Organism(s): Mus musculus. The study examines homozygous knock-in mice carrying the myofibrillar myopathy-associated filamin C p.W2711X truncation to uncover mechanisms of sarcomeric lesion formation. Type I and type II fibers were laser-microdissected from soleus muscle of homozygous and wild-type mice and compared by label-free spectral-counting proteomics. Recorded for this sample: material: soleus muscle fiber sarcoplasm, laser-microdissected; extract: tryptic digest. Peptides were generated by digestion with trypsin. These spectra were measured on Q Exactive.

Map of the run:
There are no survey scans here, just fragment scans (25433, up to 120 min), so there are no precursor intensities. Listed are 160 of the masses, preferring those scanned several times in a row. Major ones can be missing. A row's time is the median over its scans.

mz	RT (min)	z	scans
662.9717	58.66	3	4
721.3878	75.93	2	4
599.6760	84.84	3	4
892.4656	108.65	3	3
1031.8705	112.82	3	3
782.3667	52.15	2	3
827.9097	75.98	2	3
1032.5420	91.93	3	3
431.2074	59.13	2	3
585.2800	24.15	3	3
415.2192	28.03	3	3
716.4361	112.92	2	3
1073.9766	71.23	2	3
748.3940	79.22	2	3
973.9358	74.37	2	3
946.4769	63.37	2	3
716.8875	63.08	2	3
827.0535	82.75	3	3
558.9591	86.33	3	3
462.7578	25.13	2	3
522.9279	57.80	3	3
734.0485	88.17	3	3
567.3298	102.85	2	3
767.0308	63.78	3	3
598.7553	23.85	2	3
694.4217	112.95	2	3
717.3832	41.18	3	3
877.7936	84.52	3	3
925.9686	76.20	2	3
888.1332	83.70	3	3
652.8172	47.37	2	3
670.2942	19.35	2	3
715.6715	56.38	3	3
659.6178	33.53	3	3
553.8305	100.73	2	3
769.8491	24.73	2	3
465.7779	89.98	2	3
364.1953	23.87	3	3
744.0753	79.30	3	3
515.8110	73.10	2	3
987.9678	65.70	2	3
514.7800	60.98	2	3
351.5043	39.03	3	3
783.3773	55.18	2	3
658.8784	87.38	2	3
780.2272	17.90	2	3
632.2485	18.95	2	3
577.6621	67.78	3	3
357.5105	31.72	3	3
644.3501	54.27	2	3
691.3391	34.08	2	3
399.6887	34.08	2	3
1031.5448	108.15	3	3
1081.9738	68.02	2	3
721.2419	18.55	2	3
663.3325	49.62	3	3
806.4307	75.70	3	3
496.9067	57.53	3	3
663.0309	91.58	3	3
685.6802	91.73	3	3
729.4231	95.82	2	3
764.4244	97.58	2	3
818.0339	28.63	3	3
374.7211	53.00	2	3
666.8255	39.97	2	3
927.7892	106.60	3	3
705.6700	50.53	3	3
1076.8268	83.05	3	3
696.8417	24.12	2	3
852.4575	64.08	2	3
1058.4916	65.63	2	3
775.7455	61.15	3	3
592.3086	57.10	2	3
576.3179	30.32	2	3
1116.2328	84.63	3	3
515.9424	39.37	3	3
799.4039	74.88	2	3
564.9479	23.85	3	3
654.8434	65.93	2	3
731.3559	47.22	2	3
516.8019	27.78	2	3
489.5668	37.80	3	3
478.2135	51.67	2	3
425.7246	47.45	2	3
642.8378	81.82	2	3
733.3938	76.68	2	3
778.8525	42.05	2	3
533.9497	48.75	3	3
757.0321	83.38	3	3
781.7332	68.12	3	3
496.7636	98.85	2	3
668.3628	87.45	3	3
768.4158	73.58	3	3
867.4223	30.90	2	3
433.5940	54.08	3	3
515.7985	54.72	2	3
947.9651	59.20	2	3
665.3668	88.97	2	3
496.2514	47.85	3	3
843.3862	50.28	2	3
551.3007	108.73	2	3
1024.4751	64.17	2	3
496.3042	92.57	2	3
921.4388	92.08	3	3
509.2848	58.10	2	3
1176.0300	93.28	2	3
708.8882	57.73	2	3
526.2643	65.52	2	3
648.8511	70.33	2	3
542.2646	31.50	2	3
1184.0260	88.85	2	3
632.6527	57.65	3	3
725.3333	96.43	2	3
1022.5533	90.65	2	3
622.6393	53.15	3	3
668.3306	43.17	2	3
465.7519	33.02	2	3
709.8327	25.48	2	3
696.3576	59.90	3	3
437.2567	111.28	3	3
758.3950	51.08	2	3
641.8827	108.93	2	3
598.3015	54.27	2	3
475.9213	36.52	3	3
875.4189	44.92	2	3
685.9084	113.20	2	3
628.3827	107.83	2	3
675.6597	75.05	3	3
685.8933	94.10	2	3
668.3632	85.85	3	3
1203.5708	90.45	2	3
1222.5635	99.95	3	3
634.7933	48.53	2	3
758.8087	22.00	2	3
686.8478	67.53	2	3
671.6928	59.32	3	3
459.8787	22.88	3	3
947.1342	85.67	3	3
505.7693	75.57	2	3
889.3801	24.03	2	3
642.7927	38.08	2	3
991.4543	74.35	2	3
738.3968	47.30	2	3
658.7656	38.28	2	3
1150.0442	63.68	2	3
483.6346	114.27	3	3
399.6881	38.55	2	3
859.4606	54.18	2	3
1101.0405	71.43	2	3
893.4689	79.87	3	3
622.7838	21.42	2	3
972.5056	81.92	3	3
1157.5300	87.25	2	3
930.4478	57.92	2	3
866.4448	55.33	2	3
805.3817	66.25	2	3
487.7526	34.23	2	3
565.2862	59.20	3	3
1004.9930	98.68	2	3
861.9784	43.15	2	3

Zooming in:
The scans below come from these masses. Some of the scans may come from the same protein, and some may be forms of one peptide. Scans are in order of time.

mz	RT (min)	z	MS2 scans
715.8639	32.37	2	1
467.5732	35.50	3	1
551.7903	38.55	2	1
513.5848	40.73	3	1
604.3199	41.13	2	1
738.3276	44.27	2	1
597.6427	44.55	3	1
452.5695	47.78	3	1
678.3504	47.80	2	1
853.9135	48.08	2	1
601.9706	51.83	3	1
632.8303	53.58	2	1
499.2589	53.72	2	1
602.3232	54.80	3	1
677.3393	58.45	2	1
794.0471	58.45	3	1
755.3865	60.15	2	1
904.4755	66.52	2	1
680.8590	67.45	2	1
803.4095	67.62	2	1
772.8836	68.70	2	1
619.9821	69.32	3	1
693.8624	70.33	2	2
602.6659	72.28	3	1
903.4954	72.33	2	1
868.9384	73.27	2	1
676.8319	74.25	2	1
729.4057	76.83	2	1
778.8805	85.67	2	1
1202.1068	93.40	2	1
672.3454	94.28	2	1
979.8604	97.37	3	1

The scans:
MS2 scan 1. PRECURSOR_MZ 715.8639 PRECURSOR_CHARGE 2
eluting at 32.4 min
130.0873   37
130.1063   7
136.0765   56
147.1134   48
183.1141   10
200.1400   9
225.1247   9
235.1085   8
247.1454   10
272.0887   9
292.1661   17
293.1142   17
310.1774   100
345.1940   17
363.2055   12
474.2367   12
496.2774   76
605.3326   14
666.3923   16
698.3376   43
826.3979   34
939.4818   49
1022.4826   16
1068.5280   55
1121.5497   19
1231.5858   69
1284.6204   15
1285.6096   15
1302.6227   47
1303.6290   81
Possible peptides:
1. KAYELQSDSVYK (prob. 0.99)
Ion assignments: 147.1134 (y1); 310.1774 (y2); 496.2774 (y4); 698.3376 (y6); 826.3979 (y7); 939.4818 (y8); 1068.5280 (y9); 1231.5858 (y10); 1302.6227 (y11); 200.1400 (b2); 363.2055 (b3); 605.3326 (b5); 1022.4826 (b9); 1121.5497 (b10); 1284.6204 (b11); 130.0873 (y1-NH3); 292.1661 (y2-H2O); 1285.6096 (y11-NH3); 183.1141 (b2-NH3); 345.1940 (b3-H2O); 474.2367 (b4-H2O); 235.1085 (AY internal); 293.1142 (YE internal); 136.0765 (imm. Y)

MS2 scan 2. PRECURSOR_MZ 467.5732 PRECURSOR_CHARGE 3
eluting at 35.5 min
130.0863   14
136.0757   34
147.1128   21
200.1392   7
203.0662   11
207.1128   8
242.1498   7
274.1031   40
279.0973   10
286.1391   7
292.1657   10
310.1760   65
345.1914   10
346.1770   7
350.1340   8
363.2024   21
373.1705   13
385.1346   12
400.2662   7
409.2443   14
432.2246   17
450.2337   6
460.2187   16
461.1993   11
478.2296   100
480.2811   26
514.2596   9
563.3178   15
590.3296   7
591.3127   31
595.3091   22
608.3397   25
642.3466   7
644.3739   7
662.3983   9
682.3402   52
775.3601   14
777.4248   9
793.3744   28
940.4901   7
Possible peptides:
1. KAYDLQSDAVYK (prob. 0.99)
Ion assignments: 147.1128 (y1); 310.1760 (y2); 409.2443 (y3); 480.2811 (y4); 595.3091 (y5); 682.3402 (y6); 200.1392 (b2); 363.2024 (b3); 478.2296 (b4); 591.3127 (b5); 130.0863 (y1-NH3); 292.1657 (y2-H2O); 793.3744 (y7-NH3); 345.1914 (b3-H2O); 346.1770 (b3-NH3); 460.2187 (b4-H2O); 461.1993 (b4-NH3); 450.2337 (a4); 563.3178 (a5); 203.0662 (SD internal); 242.1498 (LQ internal); 274.1031 (SDA internal); 279.0973 (YD internal); 286.1391 (DAV internal); 350.1340 (AYD internal); 373.1705 (SDAV internal); 136.0757 (imm. Y)

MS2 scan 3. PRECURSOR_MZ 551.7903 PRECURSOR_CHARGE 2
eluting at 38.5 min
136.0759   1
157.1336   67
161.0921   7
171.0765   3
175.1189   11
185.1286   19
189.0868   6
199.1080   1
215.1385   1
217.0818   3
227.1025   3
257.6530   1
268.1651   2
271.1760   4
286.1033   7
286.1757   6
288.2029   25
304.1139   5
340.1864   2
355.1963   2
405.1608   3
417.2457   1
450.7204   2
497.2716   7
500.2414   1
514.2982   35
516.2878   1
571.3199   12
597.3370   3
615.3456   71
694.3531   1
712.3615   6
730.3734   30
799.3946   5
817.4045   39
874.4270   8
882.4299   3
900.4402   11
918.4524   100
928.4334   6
Possible peptides:
1. AITSDTPELR (prob. 0.99)
Ion assignments: 175.1189 (y1); 288.2029 (y2); 417.2457 (y3); 514.2982 (y4); 615.3456 (y5); 730.3734 (y6); 817.4045 (y7); 918.4524 (y8); 185.1286 (b2); 286.1757 (b3); 271.1760 (y2-NH3); 497.2716 (y4-NH3); 597.3370 (y5-H2O); 712.3615 (y6-H2O); 799.3946 (y7-H2O); 900.4402 (y8-H2O); 450.7204 (y8-H2O 2+); 268.1651 (b3-H2O); 355.1963 (b4-H2O); 157.1336 (a2); 161.0921 (TS-CO internal); 171.0765 (TS-H2O internal); 189.0868 (TS internal); 199.1080 (TP internal); 215.1385 (IT internal); 217.0818 (DT internal); 227.1025 (PE internal); 286.1033 (TSD-H2O internal); 304.1139 (TSD internal); 340.1864 (PEL internal); 405.1608 (TSDT internal)

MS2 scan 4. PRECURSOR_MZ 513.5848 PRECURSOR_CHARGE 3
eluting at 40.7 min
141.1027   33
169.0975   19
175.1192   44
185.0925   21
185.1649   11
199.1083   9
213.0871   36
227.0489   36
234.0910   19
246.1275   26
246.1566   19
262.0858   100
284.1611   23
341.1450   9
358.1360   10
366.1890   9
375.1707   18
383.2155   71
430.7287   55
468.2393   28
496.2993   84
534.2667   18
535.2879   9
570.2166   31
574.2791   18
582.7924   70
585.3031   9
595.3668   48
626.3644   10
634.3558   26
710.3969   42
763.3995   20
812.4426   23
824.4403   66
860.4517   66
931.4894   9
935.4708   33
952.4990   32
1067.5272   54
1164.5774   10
Possible peptides:
1. TC[Carbamidomethyl]LPDQNDVIHAR (prob. 0.99)
Ion assignments: 175.1192 (y1); 246.1566 (y2); 383.2155 (y3); 496.2993 (y4); 595.3668 (y5); 710.3969 (y6); 824.4403 (y7); 952.4990 (y8); 1067.5272 (y9); 534.2667 (y9 2+); 1164.5774 (y10); 582.7924 (y10 2+); 262.0858 (b2); 375.1707 (b3); 366.1890 (y3-NH3); 935.4708 (y8-NH3); 468.2393 (y8-NH3 2+); 574.2791 (y10-NH3 2+); 234.0910 (a2); 185.0925 (PD-CO internal); 213.0871 (PD internal); 341.1450 (PDQ internal); 358.1360 (DQN internal); 570.2166 (PDQND internal)

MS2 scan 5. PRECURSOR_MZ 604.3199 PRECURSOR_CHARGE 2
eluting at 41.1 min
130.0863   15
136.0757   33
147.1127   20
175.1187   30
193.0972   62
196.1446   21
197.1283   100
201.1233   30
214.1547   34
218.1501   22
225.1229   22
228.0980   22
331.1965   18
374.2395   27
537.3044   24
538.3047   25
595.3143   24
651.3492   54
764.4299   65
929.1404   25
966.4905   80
Possible peptides:
1. QLSDLNYK[Formyl]AK (prob. 0.90)
Ion assignments: 147.1127 (y1); 218.1501 (y2); 374.2395 (y3); 537.3044 (y4); 651.3492 (y5); 764.4299 (y6); 966.4905 (y8); 130.0863 (y1-NH3); 201.1233 (y2-NH3); 225.1229 (b2-NH3); 214.1547 (a2); 595.3143 (precursor-H2O 2+); 136.0757 (imm. Y)

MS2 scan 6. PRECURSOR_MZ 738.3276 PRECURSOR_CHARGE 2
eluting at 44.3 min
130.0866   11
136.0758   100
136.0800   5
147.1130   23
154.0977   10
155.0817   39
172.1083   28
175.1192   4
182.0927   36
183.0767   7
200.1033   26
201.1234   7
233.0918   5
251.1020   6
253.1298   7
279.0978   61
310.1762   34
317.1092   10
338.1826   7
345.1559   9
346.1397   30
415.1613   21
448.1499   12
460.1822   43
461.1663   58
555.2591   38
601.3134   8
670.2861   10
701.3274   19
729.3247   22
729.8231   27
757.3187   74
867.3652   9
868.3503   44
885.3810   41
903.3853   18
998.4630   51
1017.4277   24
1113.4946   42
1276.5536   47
Possible peptides:
1. QAYDLQSDNMYK (prob. 0.99)
Ion assignments: 147.1130 (y1); 310.1762 (y2); 555.2591 (y4); 670.2861 (y5); 757.3187 (y6); 885.3810 (y7); 998.4630 (y8); 1113.4946 (y9); 1276.5536 (y10); 200.1033 (b2); 130.0866 (y1-NH3); 867.3652 (y7-H2O); 868.3503 (y7-NH3); 182.0927 (b2-H2O); 183.0767 (b2-NH3); 345.1559 (b3-H2O); 346.1397 (b3-NH3); 460.1822 (b4-H2O); 461.1663 (b4-NH3); 701.3274 (b6-H2O); 903.3853 (b8-H2O); 1017.4277 (b9-H2O); 172.1083 (a2); 729.3247 (precursor-H2O 2+); 251.1020 (YD-CO internal); 279.0978 (YD internal); 317.1092 (SDN internal); 448.1499 (SDNM internal); 136.0758 (imm. Y); 729.8231 (precursor-H2O 2+ iso1)

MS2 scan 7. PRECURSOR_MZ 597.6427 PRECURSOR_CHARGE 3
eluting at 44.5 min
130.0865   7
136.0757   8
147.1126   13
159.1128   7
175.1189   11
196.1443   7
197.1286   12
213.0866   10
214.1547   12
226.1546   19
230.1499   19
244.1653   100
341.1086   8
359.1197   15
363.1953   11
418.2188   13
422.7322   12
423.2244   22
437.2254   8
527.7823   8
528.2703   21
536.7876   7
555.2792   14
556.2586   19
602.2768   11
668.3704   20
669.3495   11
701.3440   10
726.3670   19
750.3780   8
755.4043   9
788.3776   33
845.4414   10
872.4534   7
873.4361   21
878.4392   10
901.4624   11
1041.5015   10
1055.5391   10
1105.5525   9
Possible peptides:
1. QLGHHIGFLSVQDDPK (prob. 0.90)
Ion assignments: 147.1126 (y1); 244.1653 (y2); 602.2768 (y5); 701.3440 (y6); 788.3776 (y7); 901.4624 (y8); 1105.5525 (y10); 130.0865 (y1-NH3); 226.1546 (y2-H2O); 418.2188 (b4-H2O); 555.2792 (b5-H2O); 556.2586 (b5-NH3); 669.3495 (b6-NH3); 726.3670 (b7-NH3); 363.1953 (b7-H2O 2+); 872.4534 (b8-H2O); 873.4361 (b8-NH3); 437.2254 (b8-NH3 2+); 536.7876 (b10-H2O 2+); 214.1547 (a2); 213.0866 (DP internal); 359.1197 (QDD internal)

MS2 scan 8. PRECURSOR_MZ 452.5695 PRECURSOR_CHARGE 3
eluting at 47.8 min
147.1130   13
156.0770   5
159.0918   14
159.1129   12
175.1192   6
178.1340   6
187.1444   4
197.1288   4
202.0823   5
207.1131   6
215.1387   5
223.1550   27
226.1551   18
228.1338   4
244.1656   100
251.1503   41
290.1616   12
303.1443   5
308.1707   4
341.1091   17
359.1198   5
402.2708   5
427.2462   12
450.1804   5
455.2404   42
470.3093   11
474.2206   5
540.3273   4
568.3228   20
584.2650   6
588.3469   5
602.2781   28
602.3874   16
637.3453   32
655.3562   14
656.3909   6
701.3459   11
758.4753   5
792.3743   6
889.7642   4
Compared with scan 7, this peptide measures about 435.22 Da lighter. Recurring here: scan 7's y1, y2, y5 and y6.
Possible peptides:
1. HIGFLSVQDDPK (prob. 0.99)
Ion assignments: 147.1130 (y1); 244.1656 (y2); 474.2206 (y4); 602.2781 (y5); 701.3459 (y6); 251.1503 (b2); 308.1707 (b3); 455.2404 (b4); 568.3228 (b5); 655.3562 (b6); 226.1551 (y2-H2O); 584.2650 (y5-H2O); 290.1616 (b3-H2O); 637.3453 (b6-H2O); 223.1550 (a2); 427.2462 (a4); 540.3273 (a5); 228.1338 (VQ internal); 359.1198 (QDD internal)

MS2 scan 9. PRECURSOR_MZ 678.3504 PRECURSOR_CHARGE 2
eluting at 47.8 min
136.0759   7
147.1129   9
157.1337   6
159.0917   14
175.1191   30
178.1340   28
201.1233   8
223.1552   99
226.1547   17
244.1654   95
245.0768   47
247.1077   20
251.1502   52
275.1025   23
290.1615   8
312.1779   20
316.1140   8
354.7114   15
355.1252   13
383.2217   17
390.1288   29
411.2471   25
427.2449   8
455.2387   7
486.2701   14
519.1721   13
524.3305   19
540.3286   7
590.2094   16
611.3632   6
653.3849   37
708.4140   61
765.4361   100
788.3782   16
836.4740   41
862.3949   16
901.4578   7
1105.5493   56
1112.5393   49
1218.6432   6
The same neutral mass as scan 8, at another charge and at about the same time. The peaks in common include scan 8's b2, b4, y1 and y2.
Possible peptides:
1. HIGFLSVQDDPK (prob. 0.99)
Ion assignments: 147.1129 (y1); 244.1654 (y2); 788.3782 (y7); 901.4578 (y8); 1105.5493 (y10); 1218.6432 (y11); 251.1502 (b2); 455.2387 (b4); 1112.5393 (b10); 226.1547 (y2-H2O); 290.1615 (b3-H2O); 223.1552 (a2); 427.2449 (a4)

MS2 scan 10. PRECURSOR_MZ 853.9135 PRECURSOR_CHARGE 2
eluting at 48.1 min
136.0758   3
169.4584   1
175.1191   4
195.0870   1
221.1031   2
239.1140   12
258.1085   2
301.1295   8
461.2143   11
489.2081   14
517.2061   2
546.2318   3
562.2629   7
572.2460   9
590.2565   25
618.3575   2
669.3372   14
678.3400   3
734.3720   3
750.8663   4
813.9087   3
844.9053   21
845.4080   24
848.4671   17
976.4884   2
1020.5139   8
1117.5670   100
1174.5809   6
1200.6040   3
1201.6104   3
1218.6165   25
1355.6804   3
Possible peptides:
1. TSYHTPGDMVSITAAR (prob. 0.90)
Ion assignments: 175.1191 (y1); 618.3575 (y6); 848.4671 (y8); 1020.5139 (y10); 1117.5670 (y11); 1218.6165 (y12); 1355.6804 (y13); 678.3400 (y13 2+); 489.2081 (b4); 590.2565 (b5); 1200.6040 (y12-H2O); 669.3372 (y13-H2O 2+); 750.8663 (y14-H2O 2+); 572.2460 (b5-H2O); 461.2143 (a4); 562.2629 (a5); 844.9053 (precursor-H2O 2+); 221.1031 (HT-H2O internal); 239.1140 (HT internal); 301.1295 (YH internal); 136.0758 (imm. Y); 845.4080 (precursor-H2O 2+ iso1); 1201.6104 (y12-H2O iso1)

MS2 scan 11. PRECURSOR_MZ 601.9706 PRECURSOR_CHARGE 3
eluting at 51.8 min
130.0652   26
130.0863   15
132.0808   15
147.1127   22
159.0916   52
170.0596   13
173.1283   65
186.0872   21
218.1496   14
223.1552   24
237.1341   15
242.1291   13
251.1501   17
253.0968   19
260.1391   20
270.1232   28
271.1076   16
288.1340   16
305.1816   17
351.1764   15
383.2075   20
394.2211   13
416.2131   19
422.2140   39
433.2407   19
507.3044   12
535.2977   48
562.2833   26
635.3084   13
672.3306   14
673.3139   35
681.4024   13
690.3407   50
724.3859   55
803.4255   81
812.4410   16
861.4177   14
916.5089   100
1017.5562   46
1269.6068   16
Possible peptides:
1. ANVHIPNDMMNHVLAK (prob. 0.99)
Ion assignments: 147.1127 (y1); 218.1496 (y2); 681.4024 (y6); 812.4410 (y7); 1269.6068 (y11); 635.3084 (y11 2+); 186.0872 (b2); 422.2140 (b4); 535.2977 (b5); 861.4177 (b8); 130.0863 (y1-NH3); 394.2211 (a4); 507.3044 (a5); 351.1764 (NVH internal)

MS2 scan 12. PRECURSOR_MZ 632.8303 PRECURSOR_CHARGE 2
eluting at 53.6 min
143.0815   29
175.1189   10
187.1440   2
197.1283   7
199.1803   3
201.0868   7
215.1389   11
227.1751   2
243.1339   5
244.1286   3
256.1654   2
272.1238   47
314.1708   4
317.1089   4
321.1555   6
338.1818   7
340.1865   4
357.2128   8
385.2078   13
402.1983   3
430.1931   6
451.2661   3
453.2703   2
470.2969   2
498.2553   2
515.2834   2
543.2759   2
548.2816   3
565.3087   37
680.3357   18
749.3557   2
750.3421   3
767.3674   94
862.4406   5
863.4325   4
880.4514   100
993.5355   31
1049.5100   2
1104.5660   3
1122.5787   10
Possible peptides:
1. AAEILSDNIYR (prob. 0.99)
Ion assignments: 175.1189 (y1); 338.1818 (y2); 451.2661 (y3); 565.3087 (y4); 680.3357 (y5); 767.3674 (y6); 880.4514 (y7); 993.5355 (y8); 1122.5787 (y9); 143.0815 (b2); 272.1238 (b3); 385.2078 (b4); 321.1555 (y2-NH3); 548.2816 (y4-NH3); 749.3557 (y6-H2O); 750.3421 (y6-NH3); 862.4406 (y7-H2O); 863.4325 (y7-NH3); 1104.5660 (y9-H2O); 244.1286 (a3); 357.2128 (a4); 199.1803 (IL-CO internal); 201.0868 (AE internal); 215.1389 (EI-CO internal); 227.1751 (IL internal); 243.1339 (EI internal); 314.1708 (AEI internal); 317.1089 (SDN internal); 430.1931 (LSDN internal)

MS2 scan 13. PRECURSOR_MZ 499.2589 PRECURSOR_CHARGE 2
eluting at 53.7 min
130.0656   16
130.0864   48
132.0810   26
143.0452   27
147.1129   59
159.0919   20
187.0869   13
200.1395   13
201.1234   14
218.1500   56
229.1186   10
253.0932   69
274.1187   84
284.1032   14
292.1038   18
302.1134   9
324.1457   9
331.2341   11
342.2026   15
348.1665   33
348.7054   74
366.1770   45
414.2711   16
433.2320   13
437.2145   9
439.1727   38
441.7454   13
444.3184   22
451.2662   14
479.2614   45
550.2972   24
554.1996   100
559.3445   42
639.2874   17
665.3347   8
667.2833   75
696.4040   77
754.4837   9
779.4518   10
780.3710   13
Possible peptides:
1. DWHDLIAK (prob. 0.99)
Ion assignments: 147.1129 (y1); 218.1500 (y2); 331.2341 (y3); 444.3184 (y4); 559.3445 (y5); 696.4040 (y6); 348.7054 (y6 2+); 441.7454 (y7 2+); 302.1134 (b2); 439.1727 (b3); 554.1996 (b4); 667.2833 (b5); 780.3710 (b6); 130.0864 (y1-NH3); 200.1395 (y2-H2O); 201.1234 (y2-NH3); 433.2320 (y7-NH3 2+); 284.1032 (b2-H2O); 274.1187 (a2); 639.2874 (a5); 229.1186 (DL internal); 253.0932 (HD internal); 324.1457 (WH internal); 342.2026 (DLI internal); 366.1770 (HDL internal); 479.2614 (HDLI internal); 159.0919 (imm. W)

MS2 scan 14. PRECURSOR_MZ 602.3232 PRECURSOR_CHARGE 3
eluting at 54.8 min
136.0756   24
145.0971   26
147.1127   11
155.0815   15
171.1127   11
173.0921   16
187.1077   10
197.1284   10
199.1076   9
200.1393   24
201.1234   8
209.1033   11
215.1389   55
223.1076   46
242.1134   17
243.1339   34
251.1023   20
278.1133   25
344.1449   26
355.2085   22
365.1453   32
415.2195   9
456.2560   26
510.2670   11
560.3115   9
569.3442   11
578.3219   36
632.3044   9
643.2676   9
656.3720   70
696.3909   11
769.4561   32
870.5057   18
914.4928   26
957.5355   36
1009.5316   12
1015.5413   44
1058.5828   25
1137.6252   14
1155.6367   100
Possible peptides:
1. ATSYNLPTSTLSLTHAK (prob. 0.90)
Ion assignments: 147.1127 (y1); 355.2085 (y3); 456.2560 (y4); 569.3442 (y5); 656.3720 (y6); 769.4561 (y7); 870.5057 (y8); 957.5355 (y9); 1058.5828 (y10); 1155.6367 (y11); 578.3219 (y11 2+); 173.0921 (b2); 200.1393 (y2-H2O); 201.1234 (y2-NH3); 1137.6252 (y11-H2O); 155.0815 (b2-H2O); 242.1134 (b3-H2O); 632.3044 (b6-H2O); 145.0971 (a2); 171.1127 (PT-CO internal); 197.1284 (TL-H2O internal); 199.1076 (PT internal); 209.1033 (HA internal); 215.1389 (TL internal); 223.1076 (SY-CO internal); 251.1023 (SY internal); 278.1133 (YN internal); 365.1453 (SYN internal); 136.0756 (imm. Y)

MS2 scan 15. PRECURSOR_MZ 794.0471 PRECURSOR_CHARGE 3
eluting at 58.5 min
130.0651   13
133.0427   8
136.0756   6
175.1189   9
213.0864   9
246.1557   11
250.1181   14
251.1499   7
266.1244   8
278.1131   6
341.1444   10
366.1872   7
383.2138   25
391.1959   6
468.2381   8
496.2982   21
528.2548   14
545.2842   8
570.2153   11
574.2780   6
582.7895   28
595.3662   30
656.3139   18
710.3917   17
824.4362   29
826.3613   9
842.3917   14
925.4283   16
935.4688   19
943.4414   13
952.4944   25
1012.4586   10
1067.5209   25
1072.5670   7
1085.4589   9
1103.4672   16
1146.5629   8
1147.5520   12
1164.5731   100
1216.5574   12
Compared with scan 4, this peptide measures about 841.39 Da heavier. The peaks in common include scan 4's y4, y5, y6, y7, y8, y9, y10 and y10 2+. Shifted by that mass: that scan's b2 to 1103.4672 (b8 here), b3 to 1216.5574 (b9 here).
Possible peptides:
1. NYLHQWTC[Carbamidomethyl]LPDQNDVIHAR (prob. 0.99)
Ion assignments: 175.1189 (y1); 246.1557 (y2); 383.2138 (y3); 496.2982 (y4); 595.3662 (y5); 710.3917 (y6); 824.4362 (y7); 952.4944 (y8); 1067.5209 (y9); 1164.5731 (y10); 582.7895 (y10 2+); 278.1131 (b2); 391.1959 (b3); 528.2548 (b4); 656.3139 (b5); 842.3917 (b6); 943.4414 (b7); 1103.4672 (b8); 1216.5574 (b9); 366.1872 (y3-NH3); 935.4688 (y8-NH3); 468.2381 (y8-NH3 2+); 1146.5629 (y10-H2O); 1147.5520 (y10-NH3); 574.2780 (y10-NH3 2+); 925.4283 (b7-H2O); 1085.4589 (b8-H2O); 250.1181 (a2); 213.0864 (PD internal); 251.1499 (LH internal); 266.1244 (HQ internal); 341.1444 (PDQ internal); 570.2153 (PDQND internal); 133.0427 (imm. C(cam)); 136.0756 (imm. Y)

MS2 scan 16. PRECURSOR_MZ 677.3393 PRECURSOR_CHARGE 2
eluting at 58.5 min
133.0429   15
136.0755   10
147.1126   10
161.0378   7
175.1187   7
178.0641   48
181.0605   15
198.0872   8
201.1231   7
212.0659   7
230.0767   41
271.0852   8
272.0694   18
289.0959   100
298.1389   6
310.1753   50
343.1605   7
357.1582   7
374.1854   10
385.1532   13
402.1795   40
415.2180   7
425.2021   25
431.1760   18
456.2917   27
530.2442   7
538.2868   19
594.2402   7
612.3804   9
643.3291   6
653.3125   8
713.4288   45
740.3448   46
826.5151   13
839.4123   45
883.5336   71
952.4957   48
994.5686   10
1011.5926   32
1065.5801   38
Possible peptides:
1. C[Carbamidomethyl]QILVSDIDYK (prob. 0.99)
Ion assignments: 147.1126 (y1); 310.1753 (y2); 425.2021 (y3); 538.2868 (y4); 653.3125 (y5); 740.3448 (y6); 839.4123 (y7); 952.4957 (y8); 1065.5801 (y9); 289.0959 (b2); 402.1795 (b3); 271.0852 (b2-H2O); 272.0694 (b2-NH3); 385.1532 (b3-NH3); 133.0429 (a1); 374.1854 (a3); 415.2180 (LVSD internal); 431.1760 (SDID internal); 136.0755 (imm. Y)

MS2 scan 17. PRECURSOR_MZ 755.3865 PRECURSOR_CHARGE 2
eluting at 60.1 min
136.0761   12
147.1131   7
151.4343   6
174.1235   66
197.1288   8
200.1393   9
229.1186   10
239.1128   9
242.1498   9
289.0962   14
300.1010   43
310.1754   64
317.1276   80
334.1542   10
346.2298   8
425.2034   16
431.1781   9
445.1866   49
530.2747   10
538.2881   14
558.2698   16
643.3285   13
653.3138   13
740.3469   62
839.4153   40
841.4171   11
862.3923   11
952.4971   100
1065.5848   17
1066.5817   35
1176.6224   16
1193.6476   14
Against scan 16, the neutral mass is about 156.09 Da heavier. The peaks in common include that scan's y2, y3, y4, y5, y6, y7, y8 and y9. Shifted by that mass: scan 16's b2 to 445.1866 (b3 here), b3 to 558.2698 (b4 here).
Possible peptides:
1. K[Formyl]C[Carbamidomethyl]QILVSDIDYK (prob. 0.90)
Ion assignments: 147.1131 (y1); 310.1754 (y2); 425.2034 (y3); 538.2881 (y4); 653.3138 (y5); 740.3469 (y6); 839.4153 (y7); 952.4971 (y8); 1065.5848 (y9); 1193.6476 (y10); 317.1276 (b2); 445.1866 (b3); 558.2698 (b4); 1176.6224 (y10-NH3); 300.1010 (b2-NH3); 530.2747 (a4); 229.1186 (DI internal); 242.1498 (QI internal); 289.0962 (C[Carbamidomethyl]Q internal); 431.1781 (SDID internal); 136.0761 (imm. Y)

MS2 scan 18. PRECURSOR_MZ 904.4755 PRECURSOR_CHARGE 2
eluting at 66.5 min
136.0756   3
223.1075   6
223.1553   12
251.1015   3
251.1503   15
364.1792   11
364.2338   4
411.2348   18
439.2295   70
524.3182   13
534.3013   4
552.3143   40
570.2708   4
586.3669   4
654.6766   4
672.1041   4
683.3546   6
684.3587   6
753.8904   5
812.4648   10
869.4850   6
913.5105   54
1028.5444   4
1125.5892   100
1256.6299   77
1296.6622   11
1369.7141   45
Possible peptides:
1. TSIHIMPDTPEINLAR (prob. 0.99)
Ion assignments: 586.3669 (y5); 812.4648 (y7); 913.5105 (y8); 1028.5444 (y9); 1125.5892 (y10); 1256.6299 (y11); 1369.7141 (y12); 753.8904 (y13 2+); 439.2295 (b4); 552.3143 (b5); 683.3546 (b6); 534.3013 (b5-H2O); 411.2348 (a4); 524.3182 (a5); 223.1553 (IH-CO internal); 251.1503 (IH internal); 364.2338 (IHI internal)

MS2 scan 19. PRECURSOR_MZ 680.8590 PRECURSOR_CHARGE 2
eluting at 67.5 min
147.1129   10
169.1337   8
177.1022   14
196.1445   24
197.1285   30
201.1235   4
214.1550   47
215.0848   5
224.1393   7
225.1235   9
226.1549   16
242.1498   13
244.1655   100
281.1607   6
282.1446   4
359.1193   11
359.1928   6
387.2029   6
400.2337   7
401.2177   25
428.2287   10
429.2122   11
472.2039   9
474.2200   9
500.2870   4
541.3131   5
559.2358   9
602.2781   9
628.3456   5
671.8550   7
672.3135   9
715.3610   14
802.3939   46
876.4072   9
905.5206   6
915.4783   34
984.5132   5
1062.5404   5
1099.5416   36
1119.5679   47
Possible peptides:
1. QIGFLSLQDDPK (prob. 0.99)
Ion assignments: 147.1129 (y1); 244.1655 (y2); 359.1928 (y3); 474.2200 (y4); 602.2781 (y5); 715.3610 (y6); 802.3939 (y7); 915.4783 (y8); 1062.5404 (y9); 1119.5679 (y10); 242.1498 (b2); 226.1549 (y2-H2O); 224.1393 (b2-H2O); 225.1235 (b2-NH3); 281.1607 (b3-H2O); 282.1446 (b3-NH3); 428.2287 (b4-H2O); 429.2122 (b4-NH3); 541.3131 (b5-H2O); 628.3456 (b6-H2O); 984.5132 (b9-H2O); 1099.5416 (b10-H2O); 214.1550 (a2); 671.8550 (precursor-H2O 2+); 201.1235 (LS internal); 359.1193 (QDD internal); 472.2039 (LQDD internal)

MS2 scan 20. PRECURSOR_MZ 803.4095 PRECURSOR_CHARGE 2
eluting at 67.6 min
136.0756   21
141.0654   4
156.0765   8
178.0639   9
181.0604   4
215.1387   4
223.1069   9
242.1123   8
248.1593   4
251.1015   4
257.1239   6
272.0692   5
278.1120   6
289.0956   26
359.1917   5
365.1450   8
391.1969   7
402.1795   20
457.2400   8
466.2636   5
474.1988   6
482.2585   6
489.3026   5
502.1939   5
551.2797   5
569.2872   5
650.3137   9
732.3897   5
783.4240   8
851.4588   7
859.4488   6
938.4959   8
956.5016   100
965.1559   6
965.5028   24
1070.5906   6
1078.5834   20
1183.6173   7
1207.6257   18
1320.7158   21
Compared with scan 14, the neutral mass is about 199.14 Da lighter. Moved by the same mass: that scan's y6 to 457.2400 (y4 here), y10 to 859.4488 (y8 here), y11 to 956.5016 (y9 here).
Possible peptides:
1. ATSYNLPTSTLSLTH (prob. 0.90)
Ion assignments: 156.0765 (y1); 257.1239 (y2); 457.2400 (y4); 859.4488 (y8); 956.5016 (y9); 650.3137 (b6); 938.4959 (y9-H2O); 242.1123 (b3-H2O); 215.1387 (TL internal); 223.1069 (SY-CO internal); 251.1015 (SY internal); 278.1120 (YN internal); 365.1450 (SYN internal); 391.1969 (YNL internal); 136.0756 (imm. Y)

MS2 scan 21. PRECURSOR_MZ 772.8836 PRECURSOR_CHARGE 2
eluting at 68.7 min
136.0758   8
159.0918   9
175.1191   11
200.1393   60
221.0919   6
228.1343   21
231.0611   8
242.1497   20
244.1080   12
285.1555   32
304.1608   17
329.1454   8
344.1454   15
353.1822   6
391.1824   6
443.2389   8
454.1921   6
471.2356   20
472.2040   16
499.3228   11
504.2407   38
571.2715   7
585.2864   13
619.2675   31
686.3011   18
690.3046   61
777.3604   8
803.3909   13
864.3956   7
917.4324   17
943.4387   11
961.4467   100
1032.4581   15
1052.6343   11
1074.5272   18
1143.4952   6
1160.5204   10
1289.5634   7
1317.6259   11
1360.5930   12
Possible peptides:
1. [Carbamidomethyl]-GIGWIPSGSLEDEK (prob. 0.70)
Ion assignments: 391.1824 (y3); 777.3604 (y7); 864.3956 (y8); 961.4467 (y9); 1074.5272 (y10); 1317.6259 (y12); 228.1343 (b2); 285.1555 (b3); 471.2356 (b4); 943.4387 (y9-H2O); 200.1393 (a2); 443.2389 (a4); 244.1080 (GW internal); 329.1454 (PSGS internal); 571.2715 (PSGSLE internal); 159.0918 (imm. W)

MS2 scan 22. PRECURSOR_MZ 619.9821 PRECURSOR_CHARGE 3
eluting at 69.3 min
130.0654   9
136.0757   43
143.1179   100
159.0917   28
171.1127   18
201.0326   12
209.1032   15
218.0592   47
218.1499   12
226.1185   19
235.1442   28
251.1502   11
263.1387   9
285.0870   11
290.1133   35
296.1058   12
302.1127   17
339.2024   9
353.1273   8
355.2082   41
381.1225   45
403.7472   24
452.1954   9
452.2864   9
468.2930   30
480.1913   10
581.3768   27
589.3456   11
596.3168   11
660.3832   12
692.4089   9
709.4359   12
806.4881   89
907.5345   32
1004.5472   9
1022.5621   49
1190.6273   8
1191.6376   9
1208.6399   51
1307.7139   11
Possible peptides:
1. GIGC[Carbamidomethyl]YVWDTPQILHAK (prob. 0.99)
Ion assignments: 218.1499 (y2); 355.2082 (y3); 468.2930 (y4); 581.3768 (y5); 709.4359 (y6); 806.4881 (y7); 403.7472 (y7 2+); 907.5345 (y8); 1022.5621 (y9); 1208.6399 (y10); 1307.7139 (y11); 171.1127 (b2); 692.4089 (y6-NH3); 1004.5472 (y9-H2O); 1190.6273 (y10-H2O); 596.3168 (y10-NH3 2+); 143.1179 (a2); 209.1032 (HA internal); 218.0592 (GC[Carbamidomethyl] internal); 226.1185 (PQ internal); 235.1442 (YV-CO internal); 251.1502 (LH internal); 263.1387 (YV internal); 302.1127 (WD internal); 339.2024 (PQI internal); 381.1225 (GC[Carbamidomethyl]Y internal); 452.2864 (PQIL internal); 480.1913 (GC[Carbamidomethyl]YV internal); 589.3456 (PQILH internal); 660.3832 (PQILHA internal); 136.0757 (imm. Y); 159.0917 (imm. W); 1191.6376 (y10-H2O iso1)

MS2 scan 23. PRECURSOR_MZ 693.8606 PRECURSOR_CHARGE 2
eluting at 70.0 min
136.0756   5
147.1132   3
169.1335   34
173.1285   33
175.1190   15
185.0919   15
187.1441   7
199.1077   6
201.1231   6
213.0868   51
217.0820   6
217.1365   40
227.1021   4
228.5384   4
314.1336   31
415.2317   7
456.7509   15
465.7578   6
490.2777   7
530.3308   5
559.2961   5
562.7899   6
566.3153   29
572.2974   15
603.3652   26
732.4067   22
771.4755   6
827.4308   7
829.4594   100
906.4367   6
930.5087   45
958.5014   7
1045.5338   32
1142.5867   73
Possible peptides:
1. IMPDTPEIMLAR (prob. 0.99)
Ion assignments: 175.1190 (y1); 490.2777 (y4); 603.3652 (y5); 732.4067 (y6); 829.4594 (y7); 415.2317 (y7 2+); 930.5087 (y8); 465.7578 (y8 2+); 1045.5338 (y9); 1142.5867 (y10); 456.7509 (y8-H2O 2+); 562.7899 (y10-H2O 2+); 217.1365 (a2); 185.0919 (PD-CO internal); 199.1077 (TP internal); 213.0868 (PD internal); 217.0820 (DT internal); 227.1021 (PE internal); 314.1336 (PDT internal)

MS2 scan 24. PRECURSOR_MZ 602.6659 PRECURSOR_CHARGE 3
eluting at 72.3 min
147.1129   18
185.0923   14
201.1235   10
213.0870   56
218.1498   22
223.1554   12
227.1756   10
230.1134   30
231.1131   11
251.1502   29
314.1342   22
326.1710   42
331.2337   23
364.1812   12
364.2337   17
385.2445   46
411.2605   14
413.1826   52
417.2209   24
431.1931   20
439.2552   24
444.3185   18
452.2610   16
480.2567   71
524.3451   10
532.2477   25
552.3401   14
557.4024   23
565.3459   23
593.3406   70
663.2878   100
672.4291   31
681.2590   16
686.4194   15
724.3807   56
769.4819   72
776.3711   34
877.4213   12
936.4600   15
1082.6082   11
Possible peptides:
1. TQIHIMPDTPDIILAK (prob. 0.99)
Ion assignments: 147.1129 (y1); 218.1498 (y2); 331.2337 (y3); 444.3185 (y4); 557.4024 (y5); 672.4291 (y6); 769.4819 (y7); 385.2445 (y7 2+); 1082.6082 (y10); 230.1134 (b2); 480.2567 (b4); 593.3406 (b5); 724.3807 (b6); 936.4600 (b8); 201.1235 (y2-NH3); 213.0870 (b2-NH3); 326.1710 (b3-NH3); 452.2610 (a4); 565.3459 (a5); 223.1554 (IH-CO internal); 227.1756 (II internal); 251.1502 (IH internal); 314.1342 (PDT internal); 364.2337 (IHI internal); 439.2552 (PDII internal); 552.3401 (PDIIL internal)

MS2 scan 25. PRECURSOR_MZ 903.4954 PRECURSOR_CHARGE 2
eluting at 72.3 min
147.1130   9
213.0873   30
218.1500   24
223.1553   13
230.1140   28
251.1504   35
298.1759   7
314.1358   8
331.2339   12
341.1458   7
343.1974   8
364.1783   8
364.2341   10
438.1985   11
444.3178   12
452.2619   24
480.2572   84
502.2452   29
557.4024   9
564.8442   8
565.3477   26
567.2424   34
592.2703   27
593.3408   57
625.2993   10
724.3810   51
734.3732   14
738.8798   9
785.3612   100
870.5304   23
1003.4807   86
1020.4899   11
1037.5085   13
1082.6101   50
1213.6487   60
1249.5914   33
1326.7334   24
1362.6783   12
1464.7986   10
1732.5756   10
The same neutral mass as scan 24, in a different charge state and at about the same time. Recurring here: scan 24's b5, b6, y1, y2, y3, y4, y5 and y10.
Possible peptides:
1. TQIHIMPDTPDIILAK (prob. 0.99)
Ion assignments: 147.1130 (y1); 218.1500 (y2); 331.2339 (y3); 444.3178 (y4); 557.4024 (y5); 870.5304 (y8); 1082.6101 (y10); 1213.6487 (y11); 1326.7334 (y12); 230.1140 (b2); 343.1974 (b3); 480.2572 (b4); 593.3408 (b5); 724.3810 (b6); 1037.5085 (b9); 1249.5914 (b11); 625.2993 (b11 2+); 1362.6783 (b12); 213.0873 (b2-NH3); 1020.4899 (b9-NH3); 452.2619 (a4); 565.3477 (a5); 223.1553 (IH-CO internal); 251.1504 (IH internal); 314.1358 (PDT internal); 364.2341 (IHI internal)

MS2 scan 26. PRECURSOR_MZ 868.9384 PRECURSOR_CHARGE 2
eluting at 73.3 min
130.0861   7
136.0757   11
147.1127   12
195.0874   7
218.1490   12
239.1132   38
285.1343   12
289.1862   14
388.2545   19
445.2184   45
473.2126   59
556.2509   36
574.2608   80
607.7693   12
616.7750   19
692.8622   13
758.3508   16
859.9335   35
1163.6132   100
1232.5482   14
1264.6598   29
Possible peptides:
1. TSFHTPVDMFSVVAAK (prob. 0.90)
Ion assignments: 147.1127 (y1); 218.1490 (y2); 289.1862 (y3); 388.2545 (y4); 1163.6132 (y11); 1264.6598 (y12); 473.2126 (b4); 574.2608 (b5); 130.0861 (y1-NH3); 556.2509 (b5-H2O); 1232.5482 (b11-H2O); 616.7750 (b11-H2O 2+); 445.2184 (a4); 859.9335 (precursor-H2O 2+); 239.1132 (HT internal); 285.1343 (FH internal)

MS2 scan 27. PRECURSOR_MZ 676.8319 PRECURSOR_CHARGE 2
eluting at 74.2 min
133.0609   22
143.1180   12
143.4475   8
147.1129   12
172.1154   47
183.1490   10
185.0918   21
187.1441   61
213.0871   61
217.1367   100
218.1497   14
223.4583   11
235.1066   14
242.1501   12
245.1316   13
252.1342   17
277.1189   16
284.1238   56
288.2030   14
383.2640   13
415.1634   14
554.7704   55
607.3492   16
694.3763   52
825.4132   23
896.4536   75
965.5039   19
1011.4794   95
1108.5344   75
Possible peptides:
1. MLPDAMSFELAK (prob. 0.99)
Ion assignments: 147.1129 (y1); 218.1497 (y2); 607.3492 (y5); 694.3763 (y6); 825.4132 (y7); 896.4536 (y8); 1011.4794 (y9); 1108.5344 (y10); 554.7704 (y10 2+); 245.1316 (b2); 217.1367 (a2); 185.0918 (PD-CO internal); 213.0871 (PD internal); 235.1066 (SF internal); 277.1189 (FE internal); 284.1238 (PDA internal); 415.1634 (PDAM internal)

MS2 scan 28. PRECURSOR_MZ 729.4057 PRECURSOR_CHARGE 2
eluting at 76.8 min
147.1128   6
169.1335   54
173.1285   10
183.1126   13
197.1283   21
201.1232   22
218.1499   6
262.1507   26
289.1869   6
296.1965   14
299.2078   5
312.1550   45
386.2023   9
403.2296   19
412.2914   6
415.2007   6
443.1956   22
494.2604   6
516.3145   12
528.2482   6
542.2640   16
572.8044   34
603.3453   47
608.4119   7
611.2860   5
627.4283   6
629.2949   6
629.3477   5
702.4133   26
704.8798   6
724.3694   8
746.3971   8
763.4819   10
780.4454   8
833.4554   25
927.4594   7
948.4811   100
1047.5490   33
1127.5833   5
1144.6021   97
Possible peptides:
1. ISIPVDMVSINAAK (prob. 0.99)
Ion assignments: 147.1128 (y1); 218.1499 (y2); 289.1869 (y3); 403.2296 (y4); 516.3145 (y5); 603.3453 (y6); 702.4133 (y7); 833.4554 (y8); 948.4811 (y9); 1047.5490 (y10); 1144.6021 (y11); 572.8044 (y11 2+); 629.3477 (y12 2+); 201.1232 (b2); 386.2023 (y4-NH3); 1127.5833 (y11-NH3); 183.1126 (b2-H2O); 296.1965 (b3-H2O); 173.1285 (a2); 169.1335 (PV-CO internal); 197.1283 (PV internal); 312.1550 (PVD internal); 443.1956 (PVDM internal); 542.2640 (PVDMV internal); 629.2949 (PVDMVS internal)

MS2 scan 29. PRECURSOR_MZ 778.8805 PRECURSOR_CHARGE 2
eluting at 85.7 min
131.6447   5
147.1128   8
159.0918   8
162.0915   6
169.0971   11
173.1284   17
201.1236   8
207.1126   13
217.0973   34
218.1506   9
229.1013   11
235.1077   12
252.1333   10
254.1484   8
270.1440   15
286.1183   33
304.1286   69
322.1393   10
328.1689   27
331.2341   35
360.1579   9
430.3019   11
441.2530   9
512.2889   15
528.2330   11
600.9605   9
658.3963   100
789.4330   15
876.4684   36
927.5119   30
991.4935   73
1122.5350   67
Possible peptides:
1. FSSLMDSMPMVLAK (prob. 0.99)
Ion assignments: 147.1128 (y1); 218.1506 (y2); 331.2341 (y3); 430.3019 (y4); 658.3963 (y6); 789.4330 (y7); 876.4684 (y8); 991.4935 (y9); 1122.5350 (y10); 235.1077 (b2); 322.1393 (b3); 201.1236 (y2-NH3); 217.0973 (b2-H2O); 304.1286 (b3-H2O); 207.1126 (a2); 229.1013 (MP internal); 328.1689 (PMV internal); 360.1579 (LMD internal); 441.2530 (PMVL internal); 512.2889 (PMVLA internal)

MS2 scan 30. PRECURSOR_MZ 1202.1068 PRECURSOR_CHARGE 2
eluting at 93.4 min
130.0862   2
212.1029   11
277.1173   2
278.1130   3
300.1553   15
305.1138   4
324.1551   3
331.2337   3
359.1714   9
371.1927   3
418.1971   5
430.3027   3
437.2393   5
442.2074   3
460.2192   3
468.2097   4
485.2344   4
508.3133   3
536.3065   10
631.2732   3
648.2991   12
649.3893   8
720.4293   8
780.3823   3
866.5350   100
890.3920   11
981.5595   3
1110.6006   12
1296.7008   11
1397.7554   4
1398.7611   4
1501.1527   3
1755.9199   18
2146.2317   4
Possible peptides:
1. DALANYPNFTSVEDPPEIVLAK (prob. 0.99)
Ion assignments: 331.2337 (y3); 430.3027 (y4); 866.5350 (y8); 981.5595 (y9); 1110.6006 (y10); 1296.7008 (y12); 1397.7554 (y13); 1755.9199 (y16); 300.1553 (b3); 371.1927 (b4); 485.2344 (b5); 648.2991 (b6); 130.0862 (y1-NH3); 468.2097 (b5-NH3); 631.2732 (b6-NH3); 212.1029 (PN internal); 278.1130 (NY internal); 324.1551 (PPE internal); 359.1714 (PNF internal); 437.2393 (PPEI internal); 460.2192 (PNFT internal); 536.3065 (PPEIV internal); 649.3893 (PPEIVL internal); 1398.7611 (y13 iso1)

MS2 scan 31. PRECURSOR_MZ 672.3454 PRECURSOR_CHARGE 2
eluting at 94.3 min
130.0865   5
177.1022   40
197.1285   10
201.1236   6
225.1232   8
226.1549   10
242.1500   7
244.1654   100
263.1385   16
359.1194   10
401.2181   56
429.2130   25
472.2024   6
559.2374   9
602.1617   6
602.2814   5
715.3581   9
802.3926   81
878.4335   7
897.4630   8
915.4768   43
Compared with scan 19, the neutral mass is about 17.03 Da lighter. Recurring here: scan 19's y2, y5, y6, y7 and y8. Shifted by that mass: scan 19's b2 to 225.1232.
Possible peptides:
1. [Gln->pyro-Glu]-QIGFLSLQDDPK (prob. 0.99)
Ion assignments: 244.1654 (y2); 602.2814 (y5); 715.3581 (y6); 802.3926 (y7); 915.4768 (y8); 225.1232 (b2); 429.2130 (b4); 130.0865 (y1-NH3); 226.1549 (y2-H2O); 897.4630 (y8-H2O); 197.1285 (a2); 401.2181 (a4); 201.1236 (LS internal); 242.1500 (LQ internal); 359.1194 (QDD internal); 472.2024 (LQDD internal)

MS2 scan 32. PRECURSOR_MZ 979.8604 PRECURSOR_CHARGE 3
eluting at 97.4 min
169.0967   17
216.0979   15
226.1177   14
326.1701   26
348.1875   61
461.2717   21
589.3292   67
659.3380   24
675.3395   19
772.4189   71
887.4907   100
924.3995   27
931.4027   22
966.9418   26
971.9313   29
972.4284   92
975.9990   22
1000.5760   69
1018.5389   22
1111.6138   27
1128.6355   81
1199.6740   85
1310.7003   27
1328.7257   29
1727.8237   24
Possible peptides:
1. DKTNISLPLDTPAMLQAQINALQISNK (prob. 0.90)
Ion assignments: 348.1875 (y3); 461.2717 (y4); 589.3292 (y5); 887.4907 (y8); 1000.5760 (y9); 1128.6355 (y10); 1199.6740 (y11); 659.3380 (b6); 772.4189 (b7); 1111.6138 (y10-NH3); 1310.7003 (y12-NH3); 226.1177 (b2-H2O); 169.0967 (PA internal); 216.0979 (TN internal); 326.1701 (PLD internal)

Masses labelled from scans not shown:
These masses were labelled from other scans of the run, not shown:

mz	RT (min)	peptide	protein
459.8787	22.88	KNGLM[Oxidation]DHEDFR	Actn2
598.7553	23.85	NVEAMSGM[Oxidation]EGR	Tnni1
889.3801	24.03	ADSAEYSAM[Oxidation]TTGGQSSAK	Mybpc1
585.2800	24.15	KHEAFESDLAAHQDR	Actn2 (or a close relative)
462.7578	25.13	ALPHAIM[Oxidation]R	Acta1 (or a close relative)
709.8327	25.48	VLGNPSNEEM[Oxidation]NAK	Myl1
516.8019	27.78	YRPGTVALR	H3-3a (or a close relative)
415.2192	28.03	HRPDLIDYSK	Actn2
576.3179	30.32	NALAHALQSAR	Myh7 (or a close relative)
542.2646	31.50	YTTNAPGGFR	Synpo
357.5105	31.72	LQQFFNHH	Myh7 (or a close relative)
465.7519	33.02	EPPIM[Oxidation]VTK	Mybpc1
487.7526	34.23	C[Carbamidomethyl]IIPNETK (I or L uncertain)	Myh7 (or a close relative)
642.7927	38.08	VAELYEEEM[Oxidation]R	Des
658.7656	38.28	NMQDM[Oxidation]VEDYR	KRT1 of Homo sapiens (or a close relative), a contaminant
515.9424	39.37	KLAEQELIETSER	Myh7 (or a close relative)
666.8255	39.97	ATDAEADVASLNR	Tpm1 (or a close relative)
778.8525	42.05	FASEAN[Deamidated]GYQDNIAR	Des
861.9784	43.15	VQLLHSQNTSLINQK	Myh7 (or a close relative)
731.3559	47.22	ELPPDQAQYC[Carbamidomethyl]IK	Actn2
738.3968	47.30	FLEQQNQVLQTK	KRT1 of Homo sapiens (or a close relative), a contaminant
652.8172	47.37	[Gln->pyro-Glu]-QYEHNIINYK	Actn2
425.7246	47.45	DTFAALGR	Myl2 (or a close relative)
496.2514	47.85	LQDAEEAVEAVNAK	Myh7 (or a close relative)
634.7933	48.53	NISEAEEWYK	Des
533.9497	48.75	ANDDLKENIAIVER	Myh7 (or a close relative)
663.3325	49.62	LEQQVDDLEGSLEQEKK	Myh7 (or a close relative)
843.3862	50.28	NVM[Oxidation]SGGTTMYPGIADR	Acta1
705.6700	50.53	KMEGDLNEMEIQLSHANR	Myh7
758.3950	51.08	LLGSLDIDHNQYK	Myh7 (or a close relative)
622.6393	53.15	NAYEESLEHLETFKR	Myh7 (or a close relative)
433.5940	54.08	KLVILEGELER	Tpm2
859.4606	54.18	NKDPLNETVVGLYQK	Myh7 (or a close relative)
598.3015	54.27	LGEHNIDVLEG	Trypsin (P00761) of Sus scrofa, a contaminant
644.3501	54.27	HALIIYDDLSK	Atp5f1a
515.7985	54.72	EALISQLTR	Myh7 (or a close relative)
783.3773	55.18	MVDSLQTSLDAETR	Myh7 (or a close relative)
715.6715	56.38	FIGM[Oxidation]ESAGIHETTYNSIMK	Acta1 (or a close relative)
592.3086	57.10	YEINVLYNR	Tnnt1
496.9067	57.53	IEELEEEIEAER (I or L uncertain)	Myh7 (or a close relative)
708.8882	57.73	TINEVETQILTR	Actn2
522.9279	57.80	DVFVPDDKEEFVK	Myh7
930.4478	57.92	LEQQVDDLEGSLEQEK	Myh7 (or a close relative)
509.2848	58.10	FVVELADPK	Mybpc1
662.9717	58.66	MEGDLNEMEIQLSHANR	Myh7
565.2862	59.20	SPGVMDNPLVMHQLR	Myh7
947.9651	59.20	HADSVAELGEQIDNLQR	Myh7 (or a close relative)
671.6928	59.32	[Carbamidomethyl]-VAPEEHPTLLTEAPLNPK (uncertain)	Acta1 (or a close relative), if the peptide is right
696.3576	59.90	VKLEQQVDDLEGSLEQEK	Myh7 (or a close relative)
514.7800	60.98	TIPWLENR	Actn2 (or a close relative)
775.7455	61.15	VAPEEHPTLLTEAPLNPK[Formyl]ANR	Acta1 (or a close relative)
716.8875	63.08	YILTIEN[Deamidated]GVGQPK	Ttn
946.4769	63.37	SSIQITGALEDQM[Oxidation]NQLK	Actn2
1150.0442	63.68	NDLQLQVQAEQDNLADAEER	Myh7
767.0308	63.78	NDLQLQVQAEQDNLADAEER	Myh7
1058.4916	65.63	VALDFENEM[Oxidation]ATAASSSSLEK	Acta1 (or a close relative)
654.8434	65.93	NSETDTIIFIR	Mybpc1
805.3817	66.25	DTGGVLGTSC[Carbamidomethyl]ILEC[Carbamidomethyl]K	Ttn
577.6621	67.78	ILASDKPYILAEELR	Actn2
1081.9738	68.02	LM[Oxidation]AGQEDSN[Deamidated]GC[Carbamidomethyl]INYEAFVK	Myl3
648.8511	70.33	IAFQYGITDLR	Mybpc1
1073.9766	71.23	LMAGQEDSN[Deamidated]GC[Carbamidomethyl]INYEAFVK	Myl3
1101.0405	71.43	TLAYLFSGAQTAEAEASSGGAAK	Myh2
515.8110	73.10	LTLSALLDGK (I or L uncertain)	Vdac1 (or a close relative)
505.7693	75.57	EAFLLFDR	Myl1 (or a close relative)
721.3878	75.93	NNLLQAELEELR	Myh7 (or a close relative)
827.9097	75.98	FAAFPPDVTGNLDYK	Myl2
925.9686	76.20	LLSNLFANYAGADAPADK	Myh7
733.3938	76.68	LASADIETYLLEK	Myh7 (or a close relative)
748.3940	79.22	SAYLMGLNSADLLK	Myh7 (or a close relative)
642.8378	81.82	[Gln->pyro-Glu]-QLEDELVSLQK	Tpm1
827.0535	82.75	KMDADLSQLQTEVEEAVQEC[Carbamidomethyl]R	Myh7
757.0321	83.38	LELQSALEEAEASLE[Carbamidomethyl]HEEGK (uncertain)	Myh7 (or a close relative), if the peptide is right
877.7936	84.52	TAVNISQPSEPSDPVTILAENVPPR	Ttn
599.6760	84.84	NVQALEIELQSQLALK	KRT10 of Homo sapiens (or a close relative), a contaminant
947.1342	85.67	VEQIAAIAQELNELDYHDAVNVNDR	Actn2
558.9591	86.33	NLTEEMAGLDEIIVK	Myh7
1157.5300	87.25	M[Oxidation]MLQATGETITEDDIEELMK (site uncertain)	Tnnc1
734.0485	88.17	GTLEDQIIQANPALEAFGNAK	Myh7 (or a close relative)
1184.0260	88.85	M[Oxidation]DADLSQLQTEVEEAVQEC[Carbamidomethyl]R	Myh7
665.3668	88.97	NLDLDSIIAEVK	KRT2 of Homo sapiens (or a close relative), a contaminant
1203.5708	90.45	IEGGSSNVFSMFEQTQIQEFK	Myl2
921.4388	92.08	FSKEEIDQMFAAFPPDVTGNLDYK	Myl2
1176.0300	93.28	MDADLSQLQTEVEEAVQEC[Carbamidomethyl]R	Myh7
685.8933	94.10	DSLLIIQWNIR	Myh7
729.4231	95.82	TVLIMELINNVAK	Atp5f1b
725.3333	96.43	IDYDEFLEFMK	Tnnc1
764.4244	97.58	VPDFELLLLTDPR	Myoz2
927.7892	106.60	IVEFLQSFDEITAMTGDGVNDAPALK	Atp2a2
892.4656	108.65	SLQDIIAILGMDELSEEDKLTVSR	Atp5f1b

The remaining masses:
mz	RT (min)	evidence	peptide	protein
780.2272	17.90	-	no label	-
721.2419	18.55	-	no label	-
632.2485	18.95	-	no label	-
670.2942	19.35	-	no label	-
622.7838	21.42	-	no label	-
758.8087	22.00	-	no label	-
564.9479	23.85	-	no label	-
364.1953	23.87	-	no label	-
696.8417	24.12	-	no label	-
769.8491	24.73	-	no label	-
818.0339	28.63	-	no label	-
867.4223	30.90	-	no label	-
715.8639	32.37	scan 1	KAYELQSDSVYK	Neb
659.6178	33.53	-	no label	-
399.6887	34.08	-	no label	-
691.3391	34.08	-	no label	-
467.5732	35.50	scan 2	KAYDLQSDAVYK	Neb
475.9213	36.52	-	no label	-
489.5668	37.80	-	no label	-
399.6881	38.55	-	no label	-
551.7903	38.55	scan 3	AITSDTPELR	Neb
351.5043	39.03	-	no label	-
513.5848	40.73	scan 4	TC[Carbamidomethyl]LPDQNDVIHAR	Neb
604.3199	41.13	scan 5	QLSDLNYK[Formyl]AK	Neb
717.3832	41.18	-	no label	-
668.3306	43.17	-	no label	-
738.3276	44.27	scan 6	QAYDLQSDNMYK	Neb
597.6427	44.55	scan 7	QLGHHIGFLSVQDDPK	Neb
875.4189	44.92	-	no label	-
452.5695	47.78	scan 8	HIGFLSVQDDPK	Neb
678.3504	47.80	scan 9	HIGFLSVQDDPK	Neb
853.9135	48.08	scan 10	TSYHTPGDMVSITAAR	Neb
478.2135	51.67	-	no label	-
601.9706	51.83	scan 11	ANVHIPNDMMNHVLAK	Neb
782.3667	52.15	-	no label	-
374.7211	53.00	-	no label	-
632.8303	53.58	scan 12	AAEILSDNIYR	Neb
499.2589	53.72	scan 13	DWHDLIAK	Neb
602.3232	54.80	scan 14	ATSYNLPTSTLSLTHAK	Neb
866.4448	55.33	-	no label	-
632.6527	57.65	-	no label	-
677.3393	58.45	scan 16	C[Carbamidomethyl]QILVSDIDYK	Neb
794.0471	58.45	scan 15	NYLHQWTC[Carbamidomethyl]LPDQNDVIHAR	Neb
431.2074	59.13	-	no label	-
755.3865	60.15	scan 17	K[Formyl]C[Carbamidomethyl]QILVSDIDYK	Neb
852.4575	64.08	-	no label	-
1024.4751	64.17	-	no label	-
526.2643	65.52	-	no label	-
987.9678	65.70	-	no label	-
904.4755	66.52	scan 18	TSIHIMPDTPEINLAR	Neb
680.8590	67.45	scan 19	QIGFLSLQDDPK	Neb
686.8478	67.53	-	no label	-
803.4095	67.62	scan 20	ATSYNLPTSTLSLTH	Neb
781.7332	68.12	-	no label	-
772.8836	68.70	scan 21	[Carbamidomethyl]-GIGWIPSGSLEDEK (uncertain)	Neb, if the peptide is right
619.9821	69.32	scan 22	GIGC[Carbamidomethyl]YVWDTPQILHAK	Neb
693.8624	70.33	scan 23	IMPDTPEIMLAR	Neb
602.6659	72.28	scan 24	TQIHIMPDTPDIILAK	Neb
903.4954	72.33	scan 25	TQIHIMPDTPDIILAK	Neb
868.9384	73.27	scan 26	TSFHTPVDMFSVVAAK	Neb
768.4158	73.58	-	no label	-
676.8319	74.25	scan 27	MLPDAMSFELAK	Neb
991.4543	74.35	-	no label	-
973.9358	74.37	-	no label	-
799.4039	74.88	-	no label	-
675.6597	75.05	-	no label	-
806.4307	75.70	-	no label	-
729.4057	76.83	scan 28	ISIPVDMVSINAAK	Neb
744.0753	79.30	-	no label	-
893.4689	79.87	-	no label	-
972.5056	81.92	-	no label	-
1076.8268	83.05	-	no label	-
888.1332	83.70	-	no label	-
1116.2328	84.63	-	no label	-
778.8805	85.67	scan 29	FSSLMDSMPMVLAK	Neb
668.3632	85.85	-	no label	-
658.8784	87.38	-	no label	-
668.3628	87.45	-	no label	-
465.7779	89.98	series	likely an ethoxylated polymer, one of a series 44.026 Da apart in neutral mass	-
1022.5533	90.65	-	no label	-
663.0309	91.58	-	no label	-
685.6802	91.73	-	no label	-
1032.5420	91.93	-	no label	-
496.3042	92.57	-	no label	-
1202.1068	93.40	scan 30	DALANYPNFTSVEDPPEIVLAK	Neb
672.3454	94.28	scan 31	[Gln->pyro-Glu]-QIGFLSLQDDPK	Neb
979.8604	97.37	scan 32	DKTNISLPLDTPAMLQAQINALQISNK	Neb
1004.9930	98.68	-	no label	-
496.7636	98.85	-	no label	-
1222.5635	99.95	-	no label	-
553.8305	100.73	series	likely an ethoxylated polymer, one of a series 44.026 Da apart in neutral mass	-
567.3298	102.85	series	likely an ethoxylated polymer, one of a series 44.026 Da apart in neutral mass	-
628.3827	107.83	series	likely an ethoxylated polymer, one of a series 44.026 Da apart in neutral mass	-
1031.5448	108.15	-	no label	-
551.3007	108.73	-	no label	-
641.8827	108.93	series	likely an ethoxylated polymer, one of a series 44.026 Da apart in neutral mass	-
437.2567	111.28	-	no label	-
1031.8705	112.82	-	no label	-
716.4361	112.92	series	likely an ethoxylated polymer, one of a series 44.026 Da apart in neutral mass	-
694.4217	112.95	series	likely an ethoxylated polymer, one of a series 44.026 Da apart in neutral mass	-
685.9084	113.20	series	likely an ethoxylated polymer, one of a series 44.026 Da apart in neutral mass	-
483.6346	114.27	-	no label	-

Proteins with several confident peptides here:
- Scans 1, 2, 3, 4, 5, 6, 7, 8, 9, 10, 11, 12, 13, 14, 15, 16, 17, 18, 19, 20, 22, 23, 24, 25, 26, 27, 28, 29, 30, 31 and 32: 28 peptides of Nebulin (Neb, A0A571BF58). These scans cover residues 109-118, 515-524, 1294-1301, 1374-1389, 1582-1593, 1862-1877, 1897-1908, 2310-2325, 2484-2499, 2621-2639, 2694-2707, 2883-2894, 2974-2985, 3095-3106, 3162-3172, 3855-3866, 4098-4109, 4183-4209, 4539-4552, 4671-4686, 5116-5137, 5266-5281, 5332-5347 and 5437-5453 of its 7523 residues. Scan 21 may belong here too.